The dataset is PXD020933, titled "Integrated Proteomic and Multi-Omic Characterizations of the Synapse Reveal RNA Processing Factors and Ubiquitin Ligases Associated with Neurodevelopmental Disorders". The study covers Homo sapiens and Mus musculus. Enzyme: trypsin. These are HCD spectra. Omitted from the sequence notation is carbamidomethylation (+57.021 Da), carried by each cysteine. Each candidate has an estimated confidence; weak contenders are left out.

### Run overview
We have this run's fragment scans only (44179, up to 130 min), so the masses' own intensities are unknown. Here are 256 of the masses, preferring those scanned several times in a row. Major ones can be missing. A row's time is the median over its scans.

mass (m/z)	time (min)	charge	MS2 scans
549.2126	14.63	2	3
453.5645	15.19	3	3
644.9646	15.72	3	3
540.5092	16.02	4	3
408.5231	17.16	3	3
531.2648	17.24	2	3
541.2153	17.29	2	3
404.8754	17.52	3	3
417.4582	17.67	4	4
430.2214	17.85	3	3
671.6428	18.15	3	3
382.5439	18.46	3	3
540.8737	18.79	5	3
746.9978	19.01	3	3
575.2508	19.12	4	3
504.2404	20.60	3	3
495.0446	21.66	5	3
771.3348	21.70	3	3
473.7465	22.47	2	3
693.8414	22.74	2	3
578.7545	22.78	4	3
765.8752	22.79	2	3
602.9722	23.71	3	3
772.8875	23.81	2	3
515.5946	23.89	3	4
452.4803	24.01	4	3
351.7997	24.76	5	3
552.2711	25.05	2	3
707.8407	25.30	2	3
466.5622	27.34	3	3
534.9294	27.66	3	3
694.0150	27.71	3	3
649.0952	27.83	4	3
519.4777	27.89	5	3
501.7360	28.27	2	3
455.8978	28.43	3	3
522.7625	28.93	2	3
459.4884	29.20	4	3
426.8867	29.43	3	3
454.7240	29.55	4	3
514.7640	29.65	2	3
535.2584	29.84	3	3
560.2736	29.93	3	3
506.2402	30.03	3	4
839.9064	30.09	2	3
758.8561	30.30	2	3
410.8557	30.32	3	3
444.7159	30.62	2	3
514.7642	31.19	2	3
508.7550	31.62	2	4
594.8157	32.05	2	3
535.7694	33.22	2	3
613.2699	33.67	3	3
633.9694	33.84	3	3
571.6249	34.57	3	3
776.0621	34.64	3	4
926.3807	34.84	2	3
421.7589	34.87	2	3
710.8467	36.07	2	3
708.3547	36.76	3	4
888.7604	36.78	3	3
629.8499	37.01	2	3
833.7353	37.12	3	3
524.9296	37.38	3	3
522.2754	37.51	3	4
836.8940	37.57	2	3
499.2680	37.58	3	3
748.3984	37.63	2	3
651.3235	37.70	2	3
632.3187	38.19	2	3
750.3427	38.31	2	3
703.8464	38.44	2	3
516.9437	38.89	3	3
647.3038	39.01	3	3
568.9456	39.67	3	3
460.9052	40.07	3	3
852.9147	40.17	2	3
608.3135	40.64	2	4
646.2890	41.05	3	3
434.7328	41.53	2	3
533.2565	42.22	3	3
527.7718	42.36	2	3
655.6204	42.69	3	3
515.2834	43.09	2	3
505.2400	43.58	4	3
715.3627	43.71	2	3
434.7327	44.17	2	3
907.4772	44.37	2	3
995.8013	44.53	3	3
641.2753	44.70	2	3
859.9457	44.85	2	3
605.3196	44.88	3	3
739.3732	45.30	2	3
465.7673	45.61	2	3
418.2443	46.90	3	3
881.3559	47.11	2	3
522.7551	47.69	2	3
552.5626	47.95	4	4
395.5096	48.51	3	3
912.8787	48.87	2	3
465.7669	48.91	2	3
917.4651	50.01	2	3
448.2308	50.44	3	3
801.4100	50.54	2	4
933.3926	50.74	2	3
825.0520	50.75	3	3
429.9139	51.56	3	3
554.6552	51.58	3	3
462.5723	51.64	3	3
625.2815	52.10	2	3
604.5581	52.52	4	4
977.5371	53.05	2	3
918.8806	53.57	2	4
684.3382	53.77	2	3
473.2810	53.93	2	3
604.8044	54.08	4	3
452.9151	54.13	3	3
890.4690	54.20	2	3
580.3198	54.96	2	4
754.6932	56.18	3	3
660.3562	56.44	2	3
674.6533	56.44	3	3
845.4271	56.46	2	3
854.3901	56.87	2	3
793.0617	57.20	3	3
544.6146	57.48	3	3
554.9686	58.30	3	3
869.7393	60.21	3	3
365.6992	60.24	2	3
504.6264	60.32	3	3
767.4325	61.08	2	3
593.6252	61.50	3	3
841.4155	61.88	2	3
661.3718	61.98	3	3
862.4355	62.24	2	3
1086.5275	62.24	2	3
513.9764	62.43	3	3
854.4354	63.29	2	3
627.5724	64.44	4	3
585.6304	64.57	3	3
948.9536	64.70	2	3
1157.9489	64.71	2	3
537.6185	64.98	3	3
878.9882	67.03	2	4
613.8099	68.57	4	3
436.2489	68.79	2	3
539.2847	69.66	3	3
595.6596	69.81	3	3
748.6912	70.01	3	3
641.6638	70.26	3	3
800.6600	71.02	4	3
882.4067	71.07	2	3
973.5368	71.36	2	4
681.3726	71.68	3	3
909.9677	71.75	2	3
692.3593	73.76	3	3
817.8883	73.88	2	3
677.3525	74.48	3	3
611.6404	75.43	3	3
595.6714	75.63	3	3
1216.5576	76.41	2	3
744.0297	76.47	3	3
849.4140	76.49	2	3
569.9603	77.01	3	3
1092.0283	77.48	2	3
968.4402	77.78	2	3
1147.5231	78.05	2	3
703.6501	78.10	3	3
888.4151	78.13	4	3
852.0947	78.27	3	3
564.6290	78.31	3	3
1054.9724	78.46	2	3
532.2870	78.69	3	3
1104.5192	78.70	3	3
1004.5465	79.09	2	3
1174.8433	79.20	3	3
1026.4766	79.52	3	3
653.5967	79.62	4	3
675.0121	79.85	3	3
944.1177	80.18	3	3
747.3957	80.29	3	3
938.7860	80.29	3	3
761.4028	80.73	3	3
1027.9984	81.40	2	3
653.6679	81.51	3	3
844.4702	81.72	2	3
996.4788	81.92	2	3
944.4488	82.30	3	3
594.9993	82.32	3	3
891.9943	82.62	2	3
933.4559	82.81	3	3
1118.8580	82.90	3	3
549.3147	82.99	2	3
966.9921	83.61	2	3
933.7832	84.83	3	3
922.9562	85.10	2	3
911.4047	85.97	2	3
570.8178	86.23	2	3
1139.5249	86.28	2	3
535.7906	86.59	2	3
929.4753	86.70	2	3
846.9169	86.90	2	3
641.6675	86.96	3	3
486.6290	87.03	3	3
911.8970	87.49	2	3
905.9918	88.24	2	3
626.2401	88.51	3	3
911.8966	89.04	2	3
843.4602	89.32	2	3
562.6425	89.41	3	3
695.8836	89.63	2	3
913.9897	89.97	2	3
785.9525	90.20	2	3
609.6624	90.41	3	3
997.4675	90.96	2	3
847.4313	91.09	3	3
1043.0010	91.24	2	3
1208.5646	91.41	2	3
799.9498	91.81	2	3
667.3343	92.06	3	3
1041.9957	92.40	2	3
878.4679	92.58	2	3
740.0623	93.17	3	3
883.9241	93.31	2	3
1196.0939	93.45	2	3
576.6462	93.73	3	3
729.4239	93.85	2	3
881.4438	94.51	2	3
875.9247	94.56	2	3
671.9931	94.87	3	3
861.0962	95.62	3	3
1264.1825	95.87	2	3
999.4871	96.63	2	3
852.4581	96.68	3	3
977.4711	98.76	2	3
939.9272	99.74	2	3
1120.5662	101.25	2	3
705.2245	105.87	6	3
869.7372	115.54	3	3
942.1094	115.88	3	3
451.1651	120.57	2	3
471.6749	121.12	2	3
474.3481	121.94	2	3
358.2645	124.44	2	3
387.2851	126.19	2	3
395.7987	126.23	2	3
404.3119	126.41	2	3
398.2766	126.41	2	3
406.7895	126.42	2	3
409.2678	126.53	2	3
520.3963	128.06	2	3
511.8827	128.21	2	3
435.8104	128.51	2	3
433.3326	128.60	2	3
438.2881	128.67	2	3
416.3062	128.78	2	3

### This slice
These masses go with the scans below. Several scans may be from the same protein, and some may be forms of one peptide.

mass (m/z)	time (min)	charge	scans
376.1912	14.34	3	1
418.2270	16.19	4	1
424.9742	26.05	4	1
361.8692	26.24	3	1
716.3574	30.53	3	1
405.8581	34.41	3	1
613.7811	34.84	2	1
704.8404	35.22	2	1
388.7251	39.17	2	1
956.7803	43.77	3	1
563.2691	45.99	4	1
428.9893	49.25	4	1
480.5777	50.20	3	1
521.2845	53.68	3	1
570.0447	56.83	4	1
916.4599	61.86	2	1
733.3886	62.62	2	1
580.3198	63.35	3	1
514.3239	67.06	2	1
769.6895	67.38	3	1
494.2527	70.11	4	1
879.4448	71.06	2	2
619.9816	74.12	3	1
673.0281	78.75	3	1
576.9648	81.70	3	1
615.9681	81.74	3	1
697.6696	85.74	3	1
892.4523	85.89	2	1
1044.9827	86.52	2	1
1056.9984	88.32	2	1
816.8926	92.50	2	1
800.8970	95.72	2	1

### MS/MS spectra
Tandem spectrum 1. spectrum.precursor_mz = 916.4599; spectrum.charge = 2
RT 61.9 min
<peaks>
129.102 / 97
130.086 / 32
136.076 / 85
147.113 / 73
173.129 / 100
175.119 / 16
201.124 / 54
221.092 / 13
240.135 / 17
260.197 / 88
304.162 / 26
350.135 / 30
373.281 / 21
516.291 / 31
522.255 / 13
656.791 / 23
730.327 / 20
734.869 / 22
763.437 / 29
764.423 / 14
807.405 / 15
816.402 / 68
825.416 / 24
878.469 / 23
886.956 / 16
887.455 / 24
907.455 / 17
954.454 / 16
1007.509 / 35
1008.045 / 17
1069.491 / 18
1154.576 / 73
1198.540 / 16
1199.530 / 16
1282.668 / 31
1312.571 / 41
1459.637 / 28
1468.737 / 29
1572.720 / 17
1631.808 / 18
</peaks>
Possible sequences:
#1 SIYGEKFEDENFILK | very strong, 99%
Annotated peaks: 129.102 [y1-H2O], 130.086 [y1-NH3], 136.076 [immonium Y], 147.113 [y1], 173.129 [a2], 201.124 [b2], 221.092 [int YG], 260.197 [y2], 350.135 [int YGE], 373.281 [y3], 656.791 [b11++], 730.327 [b12++], 734.869 [y12++], 763.437 [y6], 807.405 [b7-H2O], 816.402 [y13++], 825.416 [b7], 878.469 [y7], 907.455 [precursor-H2O++], 954.454 [b8], 1007.509 [y8], 1069.491 [b9], 1154.576 [y9], 1198.540 [b10], 1282.668 [y10], 1312.571 [b11], 1459.637 [b12], 1468.737 [y12], 1572.720 [b13], 1631.808 [y13]

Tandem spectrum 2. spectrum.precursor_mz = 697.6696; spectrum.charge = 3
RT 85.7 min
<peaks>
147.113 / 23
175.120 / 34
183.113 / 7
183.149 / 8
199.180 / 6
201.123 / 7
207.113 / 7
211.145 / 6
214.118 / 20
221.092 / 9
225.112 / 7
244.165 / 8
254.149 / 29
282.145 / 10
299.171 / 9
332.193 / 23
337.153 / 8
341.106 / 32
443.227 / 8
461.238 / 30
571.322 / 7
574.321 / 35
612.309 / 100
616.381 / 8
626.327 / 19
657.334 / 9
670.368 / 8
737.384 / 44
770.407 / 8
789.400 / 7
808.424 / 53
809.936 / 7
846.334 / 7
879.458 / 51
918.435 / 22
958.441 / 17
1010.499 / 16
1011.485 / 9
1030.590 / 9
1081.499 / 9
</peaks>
Possible sequences:
#1 VNAQAAAYEYMAAYIENAK | very strong, 99%
Annotated peaks: 147.113 [y1], 201.123 [y2-NH3], 214.118 [b2], 332.193 [y3], 443.227 [y4-H2O], 461.238 [y4], 574.321 [y5], 626.327 [b7], 737.384 [y6], 808.424 [y7], 879.458 [y8], 918.435 [b9], 1010.499 [y9], 1081.499 [b10]

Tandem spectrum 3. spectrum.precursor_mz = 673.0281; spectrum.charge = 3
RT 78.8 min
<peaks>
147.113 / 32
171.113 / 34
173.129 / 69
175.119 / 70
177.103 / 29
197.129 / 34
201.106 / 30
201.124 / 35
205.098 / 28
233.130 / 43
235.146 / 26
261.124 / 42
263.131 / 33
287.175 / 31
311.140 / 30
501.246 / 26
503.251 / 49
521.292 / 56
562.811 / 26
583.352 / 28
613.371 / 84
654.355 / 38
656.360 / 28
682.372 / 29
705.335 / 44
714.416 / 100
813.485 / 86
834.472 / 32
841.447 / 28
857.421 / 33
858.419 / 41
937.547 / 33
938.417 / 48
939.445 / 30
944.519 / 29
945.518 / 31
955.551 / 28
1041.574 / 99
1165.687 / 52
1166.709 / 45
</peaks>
Possible sequences:
#1 DSFPYLEPLGAIPDVQKK | strong, 90%
Annotated peaks: 147.113 [y1], 503.251 [int PYLE], 583.352 [y11++], 714.416 [y6], 834.472 [y15++], 937.547 [y9-H2O], 955.551 [y9], 1165.687 [y11]

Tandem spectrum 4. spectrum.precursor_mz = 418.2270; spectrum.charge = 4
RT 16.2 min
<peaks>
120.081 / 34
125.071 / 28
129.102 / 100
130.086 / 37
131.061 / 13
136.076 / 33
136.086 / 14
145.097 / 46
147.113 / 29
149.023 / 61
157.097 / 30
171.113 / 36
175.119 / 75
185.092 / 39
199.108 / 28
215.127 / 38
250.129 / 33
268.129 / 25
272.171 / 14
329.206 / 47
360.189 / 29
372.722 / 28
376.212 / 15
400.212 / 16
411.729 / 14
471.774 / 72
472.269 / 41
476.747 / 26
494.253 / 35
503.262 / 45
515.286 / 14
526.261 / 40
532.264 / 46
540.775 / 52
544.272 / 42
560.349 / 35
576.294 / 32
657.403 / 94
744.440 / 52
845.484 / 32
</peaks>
Possible sequences:
#1 SGKSPSPSPTSPGSLRK | very strong, 99%
Annotated peaks: 129.102 [y1-H2O], 130.086 [y1-NH3], 147.113 [y1], 329.206 [y6++], 360.189 [b4], 372.722 [y7++], 376.212 [y11+++], 471.774 [y9++], 515.286 [y10++], 526.261 [b6-H2O], 544.272 [b6], 560.349 [y5], 657.403 [y6], 744.440 [y7], 845.484 [y8]

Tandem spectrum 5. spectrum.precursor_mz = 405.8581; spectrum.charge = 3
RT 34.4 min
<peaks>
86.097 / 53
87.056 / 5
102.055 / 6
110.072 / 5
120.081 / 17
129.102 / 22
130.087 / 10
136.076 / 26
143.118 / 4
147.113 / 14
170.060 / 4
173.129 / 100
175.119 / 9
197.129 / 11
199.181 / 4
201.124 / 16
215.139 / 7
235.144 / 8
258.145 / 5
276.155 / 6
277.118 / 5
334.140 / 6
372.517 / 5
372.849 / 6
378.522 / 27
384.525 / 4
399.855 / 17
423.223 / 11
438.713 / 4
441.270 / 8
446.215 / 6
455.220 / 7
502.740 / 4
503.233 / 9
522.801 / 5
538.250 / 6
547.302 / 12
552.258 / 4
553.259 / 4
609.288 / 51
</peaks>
Possible sequences:
#1 TVSFSSM(ox)PSEK | strong, 90%
Annotated peaks: 102.055 [immonium E], 120.081 [immonium F], 129.102 [y1-H2O], 130.087 [y1-NH3], 147.113 [y1], 173.129 [a2], 201.124 [b2], 258.145 [y2-H2O], 276.155 [y2], 384.525 [precursor-CH4SO+++], 399.855 [precursor-H2O+++], 609.288 [b6]

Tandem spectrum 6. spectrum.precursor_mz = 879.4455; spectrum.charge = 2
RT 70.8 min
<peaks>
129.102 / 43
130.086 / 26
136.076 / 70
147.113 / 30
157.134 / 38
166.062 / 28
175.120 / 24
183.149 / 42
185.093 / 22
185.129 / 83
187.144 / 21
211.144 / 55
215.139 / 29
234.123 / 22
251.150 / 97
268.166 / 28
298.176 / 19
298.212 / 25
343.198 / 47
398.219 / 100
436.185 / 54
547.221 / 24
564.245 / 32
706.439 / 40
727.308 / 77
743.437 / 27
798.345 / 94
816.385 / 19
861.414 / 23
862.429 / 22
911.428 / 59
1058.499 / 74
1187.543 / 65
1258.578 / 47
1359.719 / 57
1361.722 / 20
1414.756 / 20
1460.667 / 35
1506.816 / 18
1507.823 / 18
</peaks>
Possible sequences:
#1 LALTTAEFLAYQCEK | very strong, 99%
Annotated peaks: 129.102 [y1-H2O], 130.086 [y1-NH3], 136.076 [immonium Y], 147.113 [y1], 157.134 [a2], 185.129 [b2], 187.144 [int LT-CO], 215.139 [int LT], 298.212 [b3], 436.185 [y3], 547.221 [y4-NH3], 564.245 [y4], 727.308 [y5], 798.345 [y6], 911.428 [y7], 1058.499 [y8], 1187.543 [y9], 1258.578 [y10], 1460.667 [y12]

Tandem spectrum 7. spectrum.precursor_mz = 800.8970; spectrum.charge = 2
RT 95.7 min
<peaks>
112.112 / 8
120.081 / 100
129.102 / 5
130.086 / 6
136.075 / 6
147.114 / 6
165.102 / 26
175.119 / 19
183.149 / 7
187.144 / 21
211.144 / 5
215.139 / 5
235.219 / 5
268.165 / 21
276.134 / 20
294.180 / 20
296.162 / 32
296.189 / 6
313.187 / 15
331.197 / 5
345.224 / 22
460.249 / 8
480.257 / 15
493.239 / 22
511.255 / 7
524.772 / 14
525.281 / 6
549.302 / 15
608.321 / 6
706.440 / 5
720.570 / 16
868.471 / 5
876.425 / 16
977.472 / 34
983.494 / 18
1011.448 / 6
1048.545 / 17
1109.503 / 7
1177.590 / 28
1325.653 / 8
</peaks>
Possible sequences:
#1 FQDNLDFIQWFK | very strong, 99%
Annotated peaks: 120.081 [immonium F], 129.102 [y1-H2O], 130.086 [y1-NH3], 147.114 [y1], 276.134 [b2], 294.180 [y2], 480.257 [y3], 608.321 [y4], 868.471 [y6], 983.494 [y7], 1325.653 [y10]

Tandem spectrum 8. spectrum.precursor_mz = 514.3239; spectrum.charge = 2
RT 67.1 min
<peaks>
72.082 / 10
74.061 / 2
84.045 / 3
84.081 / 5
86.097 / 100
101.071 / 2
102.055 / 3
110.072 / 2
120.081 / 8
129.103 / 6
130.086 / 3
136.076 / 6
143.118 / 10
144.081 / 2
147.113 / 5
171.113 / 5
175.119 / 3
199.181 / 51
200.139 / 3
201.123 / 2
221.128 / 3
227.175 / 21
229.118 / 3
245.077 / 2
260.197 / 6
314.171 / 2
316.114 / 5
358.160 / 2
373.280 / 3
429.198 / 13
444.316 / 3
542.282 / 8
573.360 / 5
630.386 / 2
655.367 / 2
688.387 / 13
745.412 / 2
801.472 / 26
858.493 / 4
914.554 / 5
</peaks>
Possible sequences:
#1 (ac)-KEEILLIK | strong, 90%
Annotated peaks: 84.045 [immonium E-H2O], 84.081 [immonium K-NH3], 86.097 [immonium L/I], 102.055 [immonium E], 129.103 [y1-H2O], 130.086 [y1-NH3], 143.118 [a1], 147.113 [y1], 171.113 [b1], 260.197 [y2], 373.280 [y3], 429.198 [b3], 542.282 [b4], 655.367 [b5]
Likely co-fragmented peptide: LLIDEAILK, 2+, precursor 514.32. Ions: 227.175 [b2], 444.316 [y4], 573.360 [y5], 688.387 [y6], 801.472 [y7], 914.554 [y8]

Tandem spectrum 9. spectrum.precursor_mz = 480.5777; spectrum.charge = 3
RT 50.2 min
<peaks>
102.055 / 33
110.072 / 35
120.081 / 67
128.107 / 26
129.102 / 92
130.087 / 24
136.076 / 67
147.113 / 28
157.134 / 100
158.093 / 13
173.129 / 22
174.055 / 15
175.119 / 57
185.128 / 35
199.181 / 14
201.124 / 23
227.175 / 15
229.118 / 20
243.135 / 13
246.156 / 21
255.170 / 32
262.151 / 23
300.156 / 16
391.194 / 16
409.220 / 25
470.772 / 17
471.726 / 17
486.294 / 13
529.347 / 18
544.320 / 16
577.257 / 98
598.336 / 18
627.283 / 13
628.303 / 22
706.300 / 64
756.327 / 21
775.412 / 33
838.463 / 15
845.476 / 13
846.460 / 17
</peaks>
Possible sequences:
#1 AIKELEEW(diox)YAR | strong, 90%
Annotated peaks: 102.055 [immonium E], 136.076 [immonium Y], 157.134 [a2], 158.093 [y1-NH3], 175.119 [y1], 185.128 [b2], 246.156 [y2], 409.220 [y3], 627.283 [y4], 628.303 [y9++], 756.327 [y5]

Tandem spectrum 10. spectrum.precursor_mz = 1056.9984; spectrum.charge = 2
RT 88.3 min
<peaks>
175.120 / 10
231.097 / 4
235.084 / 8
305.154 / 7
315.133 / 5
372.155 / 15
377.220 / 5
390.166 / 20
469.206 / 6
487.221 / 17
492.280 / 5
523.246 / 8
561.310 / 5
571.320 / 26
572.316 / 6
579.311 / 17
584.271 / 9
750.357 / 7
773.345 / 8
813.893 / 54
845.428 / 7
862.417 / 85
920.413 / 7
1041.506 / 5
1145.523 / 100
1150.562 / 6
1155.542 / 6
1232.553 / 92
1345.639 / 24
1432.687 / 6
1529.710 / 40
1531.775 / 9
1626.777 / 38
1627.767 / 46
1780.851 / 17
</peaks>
Possible sequences:
#1 SSSQPPERVLAPCSPSEER | very weak, 35%
Annotated peaks: 175.120 [y1], 372.155 [b4-H2O], 390.166 [b4], 469.206 [b5-H2O], 487.221 [b5], 584.271 [b6], 813.893 [y14++], 862.417 [y15++], 1145.523 [y10], 1529.710 [y13], 1626.777 [y14], 1627.767 [y14 M+1]

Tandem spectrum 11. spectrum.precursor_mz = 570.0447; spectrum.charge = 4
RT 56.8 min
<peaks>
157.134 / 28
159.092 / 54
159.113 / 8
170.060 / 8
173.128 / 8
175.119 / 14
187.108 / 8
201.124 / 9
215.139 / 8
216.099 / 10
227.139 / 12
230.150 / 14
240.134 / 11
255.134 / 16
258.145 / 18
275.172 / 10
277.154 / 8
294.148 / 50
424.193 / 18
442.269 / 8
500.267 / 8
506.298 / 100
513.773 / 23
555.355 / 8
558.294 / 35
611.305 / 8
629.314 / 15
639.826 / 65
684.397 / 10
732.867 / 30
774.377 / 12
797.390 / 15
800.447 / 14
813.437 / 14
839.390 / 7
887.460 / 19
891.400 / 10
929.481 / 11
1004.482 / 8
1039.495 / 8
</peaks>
Possible sequences:
#1 AIKELEEWYARQDEQLQK | strong, 90%
Annotated peaks: 157.134 [a2], 159.092 [immonium W], 258.145 [y2-NH3], 275.172 [y2], 442.269 [b4], 500.267 [b8++], 513.773 [y8-H2O++], 555.355 [b5], 558.294 [y9++], 639.826 [y10++], 684.397 [b6], 732.867 [y11++], 797.390 [y12++], 813.437 [b7]

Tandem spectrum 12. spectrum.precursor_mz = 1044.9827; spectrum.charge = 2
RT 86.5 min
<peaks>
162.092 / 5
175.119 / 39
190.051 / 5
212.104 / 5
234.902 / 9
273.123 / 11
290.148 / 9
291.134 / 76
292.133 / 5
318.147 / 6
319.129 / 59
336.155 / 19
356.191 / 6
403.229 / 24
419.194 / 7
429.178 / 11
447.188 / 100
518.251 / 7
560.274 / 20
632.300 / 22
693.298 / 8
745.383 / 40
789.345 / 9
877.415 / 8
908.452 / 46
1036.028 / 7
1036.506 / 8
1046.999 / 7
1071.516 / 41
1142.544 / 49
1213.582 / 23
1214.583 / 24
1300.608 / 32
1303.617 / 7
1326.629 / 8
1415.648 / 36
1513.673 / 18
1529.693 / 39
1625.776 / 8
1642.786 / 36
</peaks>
Possible sequences:
#1 (+26)-EYQLNDSAAYYLNDLDR | strong, 90%
Annotated peaks: 175.119 [y1], 273.123 [y2-NH3], 290.148 [y2], 291.134 [a2], 319.129 [b2], 356.191 [int QLN], 403.229 [y3], 419.194 [a3], 429.178 [b3-H2O], 447.188 [b3], 518.251 [y4], 560.274 [b4], 632.300 [y5], 745.383 [y6], 789.345 [b6], 877.415 [y15-NH3++], 908.452 [y7], 1071.516 [y8], 1142.544 [y9], 1213.582 [y10], 1214.583 [y10 M+1], 1300.608 [y11], 1415.648 [y12], 1529.693 [y13], 1625.776 [y14-NH3], 1642.786 [y14]

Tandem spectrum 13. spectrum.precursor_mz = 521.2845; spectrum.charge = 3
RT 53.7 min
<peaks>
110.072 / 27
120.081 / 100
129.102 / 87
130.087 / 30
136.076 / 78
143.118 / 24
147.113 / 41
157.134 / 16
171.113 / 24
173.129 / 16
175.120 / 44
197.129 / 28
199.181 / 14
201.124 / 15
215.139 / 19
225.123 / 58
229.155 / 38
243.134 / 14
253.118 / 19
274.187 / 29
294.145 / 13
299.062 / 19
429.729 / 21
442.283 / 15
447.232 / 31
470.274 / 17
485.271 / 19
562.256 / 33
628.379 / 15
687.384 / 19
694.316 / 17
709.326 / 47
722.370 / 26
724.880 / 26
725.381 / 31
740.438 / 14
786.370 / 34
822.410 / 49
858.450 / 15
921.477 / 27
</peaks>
Possible sequences:
#1 LGLNDKVLFDNTGR | very strong, 99%
Annotated peaks: 120.081 [immonium F], 143.118 [a2], 171.113 [b2], 175.120 [y1], 447.232 [y4], 562.256 [y5], 709.326 [y6], 724.880 [y13++], 725.381 [y13++ M+1], 822.410 [y7], 921.477 [y8]

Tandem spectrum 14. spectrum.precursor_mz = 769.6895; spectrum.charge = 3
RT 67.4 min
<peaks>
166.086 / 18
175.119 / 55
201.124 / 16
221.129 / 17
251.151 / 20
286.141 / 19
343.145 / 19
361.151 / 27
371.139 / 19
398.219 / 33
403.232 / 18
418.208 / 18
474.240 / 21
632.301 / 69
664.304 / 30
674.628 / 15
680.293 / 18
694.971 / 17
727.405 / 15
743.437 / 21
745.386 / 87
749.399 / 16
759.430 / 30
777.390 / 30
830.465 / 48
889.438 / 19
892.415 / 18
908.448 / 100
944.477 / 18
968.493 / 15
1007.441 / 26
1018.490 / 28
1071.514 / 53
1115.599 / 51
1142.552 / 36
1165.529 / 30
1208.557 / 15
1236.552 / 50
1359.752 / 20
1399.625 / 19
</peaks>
Against scan 12, the neutral mass is about 218.10 Da heavier. Recurring here: that scan's y1, y3, y5, y6, y7, y8 and y9. Moved by the same mass: that scan's b6 to 1007.441 (b8 here).
Possible sequences:
#1 SREYQLN(deam)DSAAYYLNDLDR | very strong, 99%
Annotated peaks: 175.119 [y1], 403.232 [y3], 632.301 [y5], 664.304 [b5], 745.386 [y6], 749.399 [a6], 777.390 [b6], 892.415 [b7], 908.448 [y7], 1007.441 [b8], 1071.514 [y8], 1142.552 [y9], 1208.557 [a11], 1236.552 [b11], 1399.625 [b12]

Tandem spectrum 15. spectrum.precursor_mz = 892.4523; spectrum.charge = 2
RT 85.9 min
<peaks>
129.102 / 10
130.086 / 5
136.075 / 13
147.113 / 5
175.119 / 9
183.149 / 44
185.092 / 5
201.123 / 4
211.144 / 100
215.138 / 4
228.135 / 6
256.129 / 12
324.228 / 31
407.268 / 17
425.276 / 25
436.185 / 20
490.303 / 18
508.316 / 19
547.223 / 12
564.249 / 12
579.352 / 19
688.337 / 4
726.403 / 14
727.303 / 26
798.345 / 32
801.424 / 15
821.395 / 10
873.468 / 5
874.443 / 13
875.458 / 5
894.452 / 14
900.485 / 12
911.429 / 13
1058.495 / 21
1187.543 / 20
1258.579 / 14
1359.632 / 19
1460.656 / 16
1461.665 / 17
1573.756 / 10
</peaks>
Relative to scan 6, this peptide measures about 26.01 Da heavier. The peaks in common include that scan's y4, y5, y6, y7, y8, y9, y10 and y12. Moved by the same mass: scan 6's b2 to 211.144, b3 to 324.228.
Possible sequences:
#1 (+26)-LALTTAEFLAYQCEK | strong, 85%
Annotated peaks: 129.102 [y1-H2O], 130.086 [y1-NH3], 136.075 [immonium Y], 147.113 [y1], 183.149 [a2], 211.144 [b2], 215.138 [int LT], 324.228 [b3], 407.268 [b4-H2O], 425.276 [b4], 436.185 [y3], 508.316 [b5-H2O], 547.223 [y4-NH3], 564.249 [y4], 579.352 [b6-H2O], 726.403 [b7], 727.303 [y5], 798.345 [y6], 873.468 [b8], 911.429 [y7], 1058.495 [y8], 1187.543 [y9], 1258.579 [y10], 1359.632 [y11], 1460.656 [y12], 1461.665 [y12 M+1], 1573.756 [y13]

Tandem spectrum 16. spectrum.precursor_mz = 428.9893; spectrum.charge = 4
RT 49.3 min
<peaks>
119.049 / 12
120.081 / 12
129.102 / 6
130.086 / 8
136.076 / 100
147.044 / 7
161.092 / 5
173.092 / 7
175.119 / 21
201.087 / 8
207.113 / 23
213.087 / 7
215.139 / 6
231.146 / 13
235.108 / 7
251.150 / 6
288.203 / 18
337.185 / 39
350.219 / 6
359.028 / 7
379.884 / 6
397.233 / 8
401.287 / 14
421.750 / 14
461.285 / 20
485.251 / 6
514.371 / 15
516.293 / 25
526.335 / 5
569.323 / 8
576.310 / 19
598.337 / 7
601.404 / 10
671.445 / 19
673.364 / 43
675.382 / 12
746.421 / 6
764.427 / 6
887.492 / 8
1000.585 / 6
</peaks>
Possible sequences:
#1 YAEIVHLTLPDGTKR | very strong, 99%
Annotated peaks: 136.076 [immonium Y], 173.092 [int AE-CO], 175.119 [y1], 201.087 [int AE], 207.113 [a2], 213.087 [int PD], 215.139 [int LT], 231.146 [y4++], 235.108 [b2], 251.150 [int HL], 337.185 [y6++], 350.219 [int IVH], 379.884 [y10+++], 461.285 [y4], 569.323 [b10++], 576.310 [b5], 673.364 [y6], 887.492 [y8], 1000.585 [y9]

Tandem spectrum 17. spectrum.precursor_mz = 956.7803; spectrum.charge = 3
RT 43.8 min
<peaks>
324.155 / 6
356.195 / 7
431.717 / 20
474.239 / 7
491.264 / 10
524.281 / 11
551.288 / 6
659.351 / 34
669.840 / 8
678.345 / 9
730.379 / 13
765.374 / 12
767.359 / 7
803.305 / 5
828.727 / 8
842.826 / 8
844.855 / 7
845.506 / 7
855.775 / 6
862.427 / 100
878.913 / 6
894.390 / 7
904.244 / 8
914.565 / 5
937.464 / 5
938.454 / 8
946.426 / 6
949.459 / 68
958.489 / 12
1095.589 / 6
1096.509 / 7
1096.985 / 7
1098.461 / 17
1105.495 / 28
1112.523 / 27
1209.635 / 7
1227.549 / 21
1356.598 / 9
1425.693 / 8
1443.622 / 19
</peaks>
Possible sequences:
#1 YKAQPAPPELNSESEDYSPSSSETVR | strong, 90%
Annotated peaks: 324.155 [int PPE], 431.717 [y8++], 474.239 [b4-NH3], 491.264 [b4], 659.351 [b6], 678.345 [y6], 765.374 [y7], 862.427 [y8], 878.913 [b16++], 949.459 [y9], 1095.589 [b10], 1096.985 [y20-NH3++], 1105.495 [y20++], 1112.523 [y10], 1209.635 [b11], 1227.549 [y11], 1356.598 [y12], 1425.693 [b13], 1443.622 [y13]

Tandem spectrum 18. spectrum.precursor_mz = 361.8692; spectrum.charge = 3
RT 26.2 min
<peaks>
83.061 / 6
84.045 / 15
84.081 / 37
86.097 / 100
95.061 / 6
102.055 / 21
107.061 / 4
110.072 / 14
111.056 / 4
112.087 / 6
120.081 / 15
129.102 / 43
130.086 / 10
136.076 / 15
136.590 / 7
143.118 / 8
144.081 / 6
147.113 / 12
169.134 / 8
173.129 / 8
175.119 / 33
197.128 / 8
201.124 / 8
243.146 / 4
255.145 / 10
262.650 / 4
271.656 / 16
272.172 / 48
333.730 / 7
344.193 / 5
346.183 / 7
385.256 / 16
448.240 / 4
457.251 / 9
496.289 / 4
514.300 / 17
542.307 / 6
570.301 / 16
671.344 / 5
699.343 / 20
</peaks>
Possible sequences:
#1 GLRDGAELPR | very strong, 99%
Annotated peaks: 84.045 [immonium E-H2O], 86.097 [immonium L/I], 102.055 [immonium E], 112.087 [immonium R-NH3], 136.590 [y2++], 143.118 [a2], 175.119 [y1], 255.145 [y2-NH3], 272.172 [y2], 385.256 [y3], 448.240 [y8-H2O++], 457.251 [y8++], 496.289 [y4-H2O], 514.300 [y4], 542.307 [a6], 570.301 [b6], 671.344 [a7], 699.343 [b7]

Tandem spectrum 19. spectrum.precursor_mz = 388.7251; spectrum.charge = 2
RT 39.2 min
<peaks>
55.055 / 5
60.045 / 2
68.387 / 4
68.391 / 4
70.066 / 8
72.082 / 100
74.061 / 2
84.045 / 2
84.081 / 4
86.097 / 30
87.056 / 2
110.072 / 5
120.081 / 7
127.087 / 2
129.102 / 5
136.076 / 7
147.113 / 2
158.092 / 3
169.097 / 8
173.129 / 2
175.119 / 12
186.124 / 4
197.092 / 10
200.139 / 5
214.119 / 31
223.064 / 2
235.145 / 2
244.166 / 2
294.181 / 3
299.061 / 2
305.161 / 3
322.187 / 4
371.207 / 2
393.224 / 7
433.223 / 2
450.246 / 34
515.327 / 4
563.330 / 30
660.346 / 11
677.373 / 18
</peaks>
Possible sequences:
#1 VNLGAFR | very strong, 99%
Annotated peaks: 72.082 [immonium V], 86.097 [immonium L/I], 87.056 [immonium N], 120.081 [immonium F], 158.092 [y1-NH3], 175.119 [y1], 186.124 [a2], 197.092 [b2-NH3], 214.119 [b2], 305.161 [y2-NH3], 322.187 [y2], 393.224 [y3], 433.223 [y4-NH3], 450.246 [y4], 563.330 [y5], 660.346 [y6-NH3], 677.373 [y6]

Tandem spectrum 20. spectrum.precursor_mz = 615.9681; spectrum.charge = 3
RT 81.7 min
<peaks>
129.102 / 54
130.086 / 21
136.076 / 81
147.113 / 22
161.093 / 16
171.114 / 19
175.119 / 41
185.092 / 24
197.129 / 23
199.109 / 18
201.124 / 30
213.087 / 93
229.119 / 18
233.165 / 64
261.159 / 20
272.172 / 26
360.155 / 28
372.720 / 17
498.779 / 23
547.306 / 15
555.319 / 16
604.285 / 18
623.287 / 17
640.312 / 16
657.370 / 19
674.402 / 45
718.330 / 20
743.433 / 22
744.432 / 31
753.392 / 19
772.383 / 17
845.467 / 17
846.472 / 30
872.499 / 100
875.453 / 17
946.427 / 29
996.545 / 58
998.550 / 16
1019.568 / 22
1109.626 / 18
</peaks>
Possible sequences:
#1 GRFQDNLDFIQW(diox)FK | weak, 40%
Annotated peaks: 129.102 [y1-H2O], 130.086 [y1-NH3], 147.113 [y1], 604.285 [b5], 623.287 [y4-NH3], 640.312 [y4], 718.330 [b6], 753.392 [y5], 946.427 [b8]

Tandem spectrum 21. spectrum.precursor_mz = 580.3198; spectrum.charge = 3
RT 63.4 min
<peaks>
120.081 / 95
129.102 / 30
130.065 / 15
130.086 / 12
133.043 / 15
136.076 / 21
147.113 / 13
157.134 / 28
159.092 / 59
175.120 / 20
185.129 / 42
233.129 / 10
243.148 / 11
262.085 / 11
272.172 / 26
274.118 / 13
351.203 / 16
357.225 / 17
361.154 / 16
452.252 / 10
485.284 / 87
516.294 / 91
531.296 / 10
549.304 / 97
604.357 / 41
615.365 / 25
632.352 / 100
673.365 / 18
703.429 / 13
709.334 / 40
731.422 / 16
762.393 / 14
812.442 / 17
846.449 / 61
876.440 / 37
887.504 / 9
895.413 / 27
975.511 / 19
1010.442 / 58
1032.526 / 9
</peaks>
Possible sequences:
#1 (+26)-YAEIVHLTLPDGTKR | very weak, 20%
#2 DNIKHSAGGGNVQIVTK as its M+1 isotope | very weak, 10%
Annotated peaks for the leading candidate: 136.076 [immonium Y], 175.120 [y1], 233.129 [a2], 673.365 [y6], 887.504 [y8]

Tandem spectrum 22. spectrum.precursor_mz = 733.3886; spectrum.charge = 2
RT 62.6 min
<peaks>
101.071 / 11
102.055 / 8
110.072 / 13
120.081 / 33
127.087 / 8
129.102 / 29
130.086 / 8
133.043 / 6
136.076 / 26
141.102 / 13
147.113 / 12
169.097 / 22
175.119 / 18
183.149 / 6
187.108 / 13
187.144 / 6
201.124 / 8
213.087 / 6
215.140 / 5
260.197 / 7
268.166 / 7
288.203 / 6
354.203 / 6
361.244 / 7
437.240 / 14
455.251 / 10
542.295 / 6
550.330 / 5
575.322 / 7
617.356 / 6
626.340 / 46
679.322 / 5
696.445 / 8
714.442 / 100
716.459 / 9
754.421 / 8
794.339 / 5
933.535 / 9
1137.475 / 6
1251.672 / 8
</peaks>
Possible sequences:
#1 DVPASELHELLSR | strong, 90%
Annotated peaks: 102.055 [immonium E], 110.072 [immonium H], 175.119 [y1], 187.108 [a2], 268.166 [int VPA], 542.295 [y9++], 626.340 [y11++], 754.421 [y6], 1251.672 [y11]

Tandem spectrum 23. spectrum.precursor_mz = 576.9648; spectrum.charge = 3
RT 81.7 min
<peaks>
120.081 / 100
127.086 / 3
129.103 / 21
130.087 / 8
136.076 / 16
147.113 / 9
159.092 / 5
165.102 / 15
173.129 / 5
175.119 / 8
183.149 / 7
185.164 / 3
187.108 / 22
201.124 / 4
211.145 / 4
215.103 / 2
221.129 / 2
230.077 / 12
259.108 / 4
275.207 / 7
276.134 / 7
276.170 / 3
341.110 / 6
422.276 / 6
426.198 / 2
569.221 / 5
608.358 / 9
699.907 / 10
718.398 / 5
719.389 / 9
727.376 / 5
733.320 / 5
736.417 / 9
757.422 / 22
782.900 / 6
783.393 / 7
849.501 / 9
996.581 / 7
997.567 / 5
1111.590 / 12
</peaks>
Relative to scan 7, the neutral mass is about 128.09 Da heavier. Recurring here: scan 7's b2 and y1. Moved by the same mass: that scan's y2 to 422.276 (y3 here), y3 to 608.358 (y4 here), y4 to 736.417 (y5 here), y6 to 996.581 (y7 here), y7 to 1111.590 (y8 here).
Possible sequences:
#1 FQDNLDFIQWFKK | very strong, 99%
Annotated peaks: 120.081 [immonium F], 129.103 [y1-H2O], 130.087 [y1-NH3], 147.113 [y1], 159.092 [immonium W], 230.077 [int DN], 259.108 [b2-NH3], 275.207 [y2], 276.134 [b2], 276.170 [int FK], 422.276 [y3], 608.358 [y4], 719.389 [y5-NH3], 727.376 [y11++], 733.320 [b6], 736.417 [y5], 782.900 [y12-NH3++], 849.501 [y6], 996.581 [y7], 1111.590 [y8]

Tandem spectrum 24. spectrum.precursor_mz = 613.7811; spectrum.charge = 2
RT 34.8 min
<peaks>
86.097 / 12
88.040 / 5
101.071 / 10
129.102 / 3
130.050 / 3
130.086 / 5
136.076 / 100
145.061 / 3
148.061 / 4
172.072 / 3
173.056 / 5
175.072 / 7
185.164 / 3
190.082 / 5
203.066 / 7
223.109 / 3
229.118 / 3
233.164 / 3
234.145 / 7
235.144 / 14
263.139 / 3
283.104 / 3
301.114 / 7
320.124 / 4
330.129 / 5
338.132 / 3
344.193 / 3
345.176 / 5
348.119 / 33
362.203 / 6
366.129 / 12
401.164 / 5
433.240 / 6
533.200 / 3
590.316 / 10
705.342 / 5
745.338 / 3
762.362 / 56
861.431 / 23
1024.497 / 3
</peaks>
Possible sequences:
#1 DSYVGDEARSK | strong, 90%
Annotated peaks: 88.040 [a1], 129.102 [y1-H2O], 130.086 [y1-NH3], 136.076 [immonium Y], 145.061 [int GD-CO], 173.056 [int GD], 175.072 [a2], 203.066 [b2], 234.145 [y2], 263.139 [int YV], 338.132 [a3], 348.119 [b3-H2O], 366.129 [b3], 401.164 [int VGDE], 590.316 [y5], 705.342 [y6], 745.338 [y7-NH3], 762.362 [y7], 861.431 [y8], 1024.497 [y9]

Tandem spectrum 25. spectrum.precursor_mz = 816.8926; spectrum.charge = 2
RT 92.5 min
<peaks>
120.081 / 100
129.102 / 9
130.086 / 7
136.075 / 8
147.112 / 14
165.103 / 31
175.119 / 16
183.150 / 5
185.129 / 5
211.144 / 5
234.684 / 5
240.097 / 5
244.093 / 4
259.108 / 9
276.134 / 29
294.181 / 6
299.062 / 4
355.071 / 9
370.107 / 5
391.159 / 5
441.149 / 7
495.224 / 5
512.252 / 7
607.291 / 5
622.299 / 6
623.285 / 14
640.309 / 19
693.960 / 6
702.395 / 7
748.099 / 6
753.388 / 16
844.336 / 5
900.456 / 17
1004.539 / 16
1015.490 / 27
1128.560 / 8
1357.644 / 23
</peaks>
Against scan 7, the neutral mass is about 31.99 Da heavier. The peaks in common include that scan's b2, y1 and y2. Moved by the same mass: scan 7's y3 to 512.252, y4 to 640.309, y6 to 900.456, y7 to 1015.490, y10 to 1357.644.
Possible sequences:
#1 FQDNLDFIQW(diox)FK | strong, 90%
Annotated peaks: 120.081 [immonium F], 129.102 [y1-H2O], 130.086 [y1-NH3], 147.112 [y1], 244.093 [int QD], 259.108 [b2-NH3], 276.134 [b2], 294.181 [y2], 391.159 [b3], 495.224 [y3-NH3], 512.252 [y3], 607.291 [int FIQW(diox)], 622.299 [y4-H2O], 623.285 [y4-NH3], 640.309 [y4], 753.388 [y5], 900.456 [y6], 1015.490 [y7], 1128.560 [y8], 1357.644 [y10]

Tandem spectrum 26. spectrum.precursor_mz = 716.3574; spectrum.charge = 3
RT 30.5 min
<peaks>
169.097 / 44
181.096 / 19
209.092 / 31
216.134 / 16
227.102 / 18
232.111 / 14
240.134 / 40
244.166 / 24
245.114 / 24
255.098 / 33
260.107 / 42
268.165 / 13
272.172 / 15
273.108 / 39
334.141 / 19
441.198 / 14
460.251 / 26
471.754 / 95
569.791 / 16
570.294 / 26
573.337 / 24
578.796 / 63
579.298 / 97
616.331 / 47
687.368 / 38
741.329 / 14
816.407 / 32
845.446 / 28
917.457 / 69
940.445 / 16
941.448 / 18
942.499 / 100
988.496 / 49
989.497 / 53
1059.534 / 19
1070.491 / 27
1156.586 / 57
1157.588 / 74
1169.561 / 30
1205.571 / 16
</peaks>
Possible sequences:
#1 SKSPASTSSVN(deam)GTPGSQLSTPR | moderate, 75%
Annotated peaks: 216.134 [b2], 272.172 [y2], 460.251 [y4], 471.754 [y9++], 573.337 [y5], 845.446 [y8], 942.499 [y9], 1205.571 [b13]

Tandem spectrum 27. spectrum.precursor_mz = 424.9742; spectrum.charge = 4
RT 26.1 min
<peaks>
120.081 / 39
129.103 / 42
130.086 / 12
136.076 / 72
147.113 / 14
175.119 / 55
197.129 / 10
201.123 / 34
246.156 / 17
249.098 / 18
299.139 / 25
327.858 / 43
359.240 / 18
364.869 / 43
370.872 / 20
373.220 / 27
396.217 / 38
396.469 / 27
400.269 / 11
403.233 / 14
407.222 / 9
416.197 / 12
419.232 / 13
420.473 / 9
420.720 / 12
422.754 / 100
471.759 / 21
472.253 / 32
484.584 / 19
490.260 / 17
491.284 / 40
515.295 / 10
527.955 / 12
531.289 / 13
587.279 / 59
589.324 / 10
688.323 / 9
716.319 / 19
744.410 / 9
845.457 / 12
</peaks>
Possible sequences:
#1 DLRSDEHVRTELAR | very strong, 99%
Annotated peaks: 175.119 [y1], 201.123 [a2], 246.156 [y2], 327.858 [y8+++], 359.240 [y3], 370.872 [y9+++], 373.220 [y6++], 396.217 [y13++++], 396.469 [y13++++ M+1], 420.473 [precursor-H2O++++], 420.720 [precursor-NH3++++], 422.754 [y7++], 472.253 [b4], 484.584 [b12+++], 490.260 [y12+++], 491.284 [y8++], 527.955 [y13+++], 587.279 [b5], 688.323 [a6], 716.319 [b6]

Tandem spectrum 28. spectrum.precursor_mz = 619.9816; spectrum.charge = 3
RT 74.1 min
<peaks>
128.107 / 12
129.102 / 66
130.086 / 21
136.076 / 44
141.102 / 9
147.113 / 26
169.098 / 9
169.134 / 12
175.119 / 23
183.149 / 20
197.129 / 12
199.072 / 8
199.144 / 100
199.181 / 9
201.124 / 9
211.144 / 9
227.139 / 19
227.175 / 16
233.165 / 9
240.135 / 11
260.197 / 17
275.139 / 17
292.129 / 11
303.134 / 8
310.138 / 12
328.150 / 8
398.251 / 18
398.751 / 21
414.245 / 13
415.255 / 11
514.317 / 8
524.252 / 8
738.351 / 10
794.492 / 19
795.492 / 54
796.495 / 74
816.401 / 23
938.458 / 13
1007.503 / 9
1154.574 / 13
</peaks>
Possible sequences:
#1 (+26)-SIYGEKFEDENFILK | very weak, 35%
Annotated peaks: 129.102 [y1-H2O], 130.086 [y1-NH3], 136.076 [immonium Y], 147.113 [y1], 199.144 [a2], 227.139 [b2], 260.197 [y2], 816.401 [y13++], 1007.503 [y8], 1154.574 [y9]

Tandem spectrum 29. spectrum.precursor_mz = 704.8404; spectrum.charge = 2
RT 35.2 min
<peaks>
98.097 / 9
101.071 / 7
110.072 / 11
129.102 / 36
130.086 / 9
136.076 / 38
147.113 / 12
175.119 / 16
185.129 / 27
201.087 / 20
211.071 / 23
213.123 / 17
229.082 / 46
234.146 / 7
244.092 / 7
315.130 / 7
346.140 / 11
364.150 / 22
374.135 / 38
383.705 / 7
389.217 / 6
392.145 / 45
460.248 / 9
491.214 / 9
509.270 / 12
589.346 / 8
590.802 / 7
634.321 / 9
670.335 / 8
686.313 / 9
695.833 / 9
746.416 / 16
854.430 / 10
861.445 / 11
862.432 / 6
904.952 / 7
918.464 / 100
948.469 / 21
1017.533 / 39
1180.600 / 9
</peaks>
Possible sequences:
#1 (+26)-DSYVGDEARSKR | strong, 90%
Annotated peaks: 136.076 [immonium Y], 175.119 [y1], 201.087 [a2], 211.071 [b2-H2O], 229.082 [b2], 364.150 [a3], 374.135 [b3-H2O], 392.145 [b3], 491.214 [b4], 509.270 [y9++], 590.802 [y10++], 634.321 [y11++], 695.833 [precursor-H2O++], 746.416 [y6], 861.445 [y7], 918.464 [y8], 1017.533 [y9], 1180.600 [y10]

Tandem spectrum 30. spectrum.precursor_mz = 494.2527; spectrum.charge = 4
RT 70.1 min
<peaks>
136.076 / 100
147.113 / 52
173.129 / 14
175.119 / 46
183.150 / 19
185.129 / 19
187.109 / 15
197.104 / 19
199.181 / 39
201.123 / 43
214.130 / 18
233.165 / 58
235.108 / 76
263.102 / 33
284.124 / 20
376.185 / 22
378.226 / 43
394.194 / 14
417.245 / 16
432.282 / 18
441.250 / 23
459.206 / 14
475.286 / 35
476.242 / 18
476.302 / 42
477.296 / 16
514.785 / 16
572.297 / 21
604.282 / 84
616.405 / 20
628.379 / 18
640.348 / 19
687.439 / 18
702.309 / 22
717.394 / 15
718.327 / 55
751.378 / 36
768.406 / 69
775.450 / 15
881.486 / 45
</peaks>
Possible sequences:
#1 GRFQDNLDFIQW(diox)FKK | strong, 90%
Annotated peaks: 147.113 [y1], 197.104 [b2-NH3], 214.130 [b2], 376.185 [int LDF], 441.250 [y6++], 514.785 [y7++], 572.297 [y8++], 604.282 [b5], 640.348 [y4], 718.327 [b6], 751.378 [y5-NH3], 768.406 [y5], 881.486 [y6]

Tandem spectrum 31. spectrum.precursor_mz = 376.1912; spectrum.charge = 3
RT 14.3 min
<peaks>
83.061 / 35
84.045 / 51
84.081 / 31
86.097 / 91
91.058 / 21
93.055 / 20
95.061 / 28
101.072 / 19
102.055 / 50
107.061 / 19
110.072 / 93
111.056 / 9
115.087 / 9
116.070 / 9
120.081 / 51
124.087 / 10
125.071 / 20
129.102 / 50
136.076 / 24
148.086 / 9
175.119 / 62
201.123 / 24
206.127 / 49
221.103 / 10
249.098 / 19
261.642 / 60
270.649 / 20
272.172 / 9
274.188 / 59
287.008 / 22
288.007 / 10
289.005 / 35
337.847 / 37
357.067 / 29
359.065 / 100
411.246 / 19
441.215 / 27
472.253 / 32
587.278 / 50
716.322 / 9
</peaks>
Relative to scan 27, the neutral mass is about 570.32 Da lighter. Shared peaks include that scan's b4, b5, b6 and y1. Shifted by that mass, divided by the ion's charge: that scan's y8++ to 206.127 (y3++ here), y13+++ to 337.847 (y8+++ here).
Possible sequences:
#1 DLRSDEHVR | very strong, 99%
Annotated peaks: 84.045 [immonium E-H2O], 86.097 [immonium L/I], 102.055 [immonium E], 110.072 [immonium H], 175.119 [y1], 201.123 [a2], 206.127 [y3++], 261.642 [y4-H2O++], 270.649 [y4++], 274.188 [y2], 337.847 [y8+++], 411.246 [y3], 441.215 [y7-NH3++], 472.253 [b4], 587.278 [b5], 716.322 [b6]

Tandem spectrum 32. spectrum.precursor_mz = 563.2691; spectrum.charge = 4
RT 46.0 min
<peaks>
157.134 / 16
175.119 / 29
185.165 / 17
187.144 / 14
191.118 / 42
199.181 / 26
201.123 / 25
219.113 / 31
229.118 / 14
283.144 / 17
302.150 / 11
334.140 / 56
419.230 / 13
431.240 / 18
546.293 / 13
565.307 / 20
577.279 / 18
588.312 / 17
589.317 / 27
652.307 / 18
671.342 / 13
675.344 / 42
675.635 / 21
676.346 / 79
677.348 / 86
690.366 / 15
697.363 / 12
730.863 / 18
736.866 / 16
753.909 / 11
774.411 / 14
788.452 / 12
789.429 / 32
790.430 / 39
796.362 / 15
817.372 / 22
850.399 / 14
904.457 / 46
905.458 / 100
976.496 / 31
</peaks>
Possible sequences:
#1 IIPGFMCQGGDFTRHNGTGGK | weak, 60%
Annotated peaks: 199.181 [a2], 419.230 [y5], 652.307 [y13++], 796.362 [y15++], 850.399 [b15-H2O++]

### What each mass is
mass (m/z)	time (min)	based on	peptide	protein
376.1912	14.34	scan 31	DLRSDEHVR	RHOB
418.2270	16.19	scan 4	SGKSPSPSPTSPGSLRK	DCLK1
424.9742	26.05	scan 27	DLRSDEHVRTELAR	RHOB
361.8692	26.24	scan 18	GLRDGAELPR	NKIRAS2
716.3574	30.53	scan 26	SKSPASTSSVN(deam)GTPGSQLSTPR (uncertain)	DCLK1, if the peptide is right
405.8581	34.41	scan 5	TVSFSSM(ox)PSEK	PLCL1
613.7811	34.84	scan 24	DSYVGDEARSK	Actb
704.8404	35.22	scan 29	(+26)-DSYVGDEARSKR	Actb
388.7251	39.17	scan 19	VNLGAFR	COPS5
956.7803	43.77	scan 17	YKAQPAPPELNSESEDYSPSSSETVR	DCLK1
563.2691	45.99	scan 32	IIPGFMCQGGDFTRHNGTGGK (uncertain)	PPIA, if the peptide is right
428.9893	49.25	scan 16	YAEIVHLTLPDGTKR	ATP6V1B2
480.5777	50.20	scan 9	AIKELEEW(diox)YAR	CLTA
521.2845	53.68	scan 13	LGLNDKVLFDNTGR	AP1M1
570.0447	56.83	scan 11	AIKELEEWYARQDEQLQK	CLTA
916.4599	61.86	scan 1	SIYGEKFEDENFILK	PPIA
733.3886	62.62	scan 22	DVPASELHELLSR	PPP2R5B
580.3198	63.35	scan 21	(+26)-YAEIVHLTLPDGTKR (only a guess)	ATP6V1B2, if the peptide is right
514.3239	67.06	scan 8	(ac)-KEEILLIK	CAD
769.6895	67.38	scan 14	SREYQLN(deam)DSAAYYLNDLDR	GNAI1
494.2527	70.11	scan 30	GRFQDNLDFIQW(diox)FKK	MAPRE2
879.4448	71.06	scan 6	LALTTAEFLAYQCEK	ATP6V1B2 (or a close relative)
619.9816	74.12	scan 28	(+26)-SIYGEKFEDENFILK (only a guess)	PPIA, if the peptide is right
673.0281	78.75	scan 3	DSFPYLEPLGAIPDVQKK	PLCL1
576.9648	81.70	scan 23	FQDNLDFIQWFKK	MAPRE2
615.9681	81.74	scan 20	GRFQDNLDFIQW(diox)FK (only a guess)	MAPRE2, if the peptide is right
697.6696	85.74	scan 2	VNAQAAAYEYMAAYIENAK	COPS5
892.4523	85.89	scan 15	(+26)-LALTTAEFLAYQCEK	ATP6V1B2 (or a close relative)
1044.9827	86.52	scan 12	(+26)-EYQLNDSAAYYLNDLDR	GNAI1 (or a close relative)
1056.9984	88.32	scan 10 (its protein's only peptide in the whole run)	SSSQPPERVLAPCSPSEER (only a guess)	Itpkb, if the peptide is right (rests on one peptide)
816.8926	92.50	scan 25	FQDNLDFIQW(diox)FK	MAPRE2
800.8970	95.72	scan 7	FQDNLDFIQWFK	MAPRE2

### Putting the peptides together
- Scans 2 and 19: 2 peptides of COP9 signalosome complex subunit 5 (COPS5, Q92905). These scans cover residues 107-125 and 181-187 of its 334 residues.
- Scans 3 and 5: 2 peptides of Inactive phospholipase C-like protein 1 (PLCL1, Q15111). These scans cover residues 93-103 and 949-966 of its 1095 residues.
- Scans 4 and 17: 2 peptides of Serine/threonine-protein kinase DCLK1 (DCLK1, O15075). These scans cover residues 327-343 and 709-734 of its 740 residues. Scan 26 may belong here too.
- Scans 6, 15 and 16: 2 peptides of V-type proton ATPase subunit B, brain isoform (ATP6V1B2, P21281). These scans cover residues 68-82 and 277-291 of its 511 residues. 1 of the peptides could also come from a close relative. Scan 21 may belong here too.
- Scans 7, 23, 25 and 30: 3 peptides of Microtubule-associated protein RP/EB family member 2 (MAPRE2, Q15555). These scans cover residues 142-156 of its 327 residues. Scan 20 may belong here too.
- Scans 9 and 11: 2 peptides of Clathrin light chain A (CLTA, P09496). These scans cover residues 139-156 of its 248 residues.
- Scans 12 and 14: 2 peptides of Guanine nucleotide-binding protein G(i) subunit alpha-1 (GNAI1, P63096). These scans cover residues 143-161 of its 354 residues. 1 of the peptides could also come from a close relative.
- Scans 24 and 29: 2 peptides of Actin, cytoplasmic 1 (Actb, Q3UGS0, Mus musculus). These scans cover residues 51-62 of its 375 residues.
- Scans 27 and 31: 2 peptides of Rho-related GTP-binding protein RhoB (RHOB, P62745). These scans cover residues 120-133 of its 196 residues.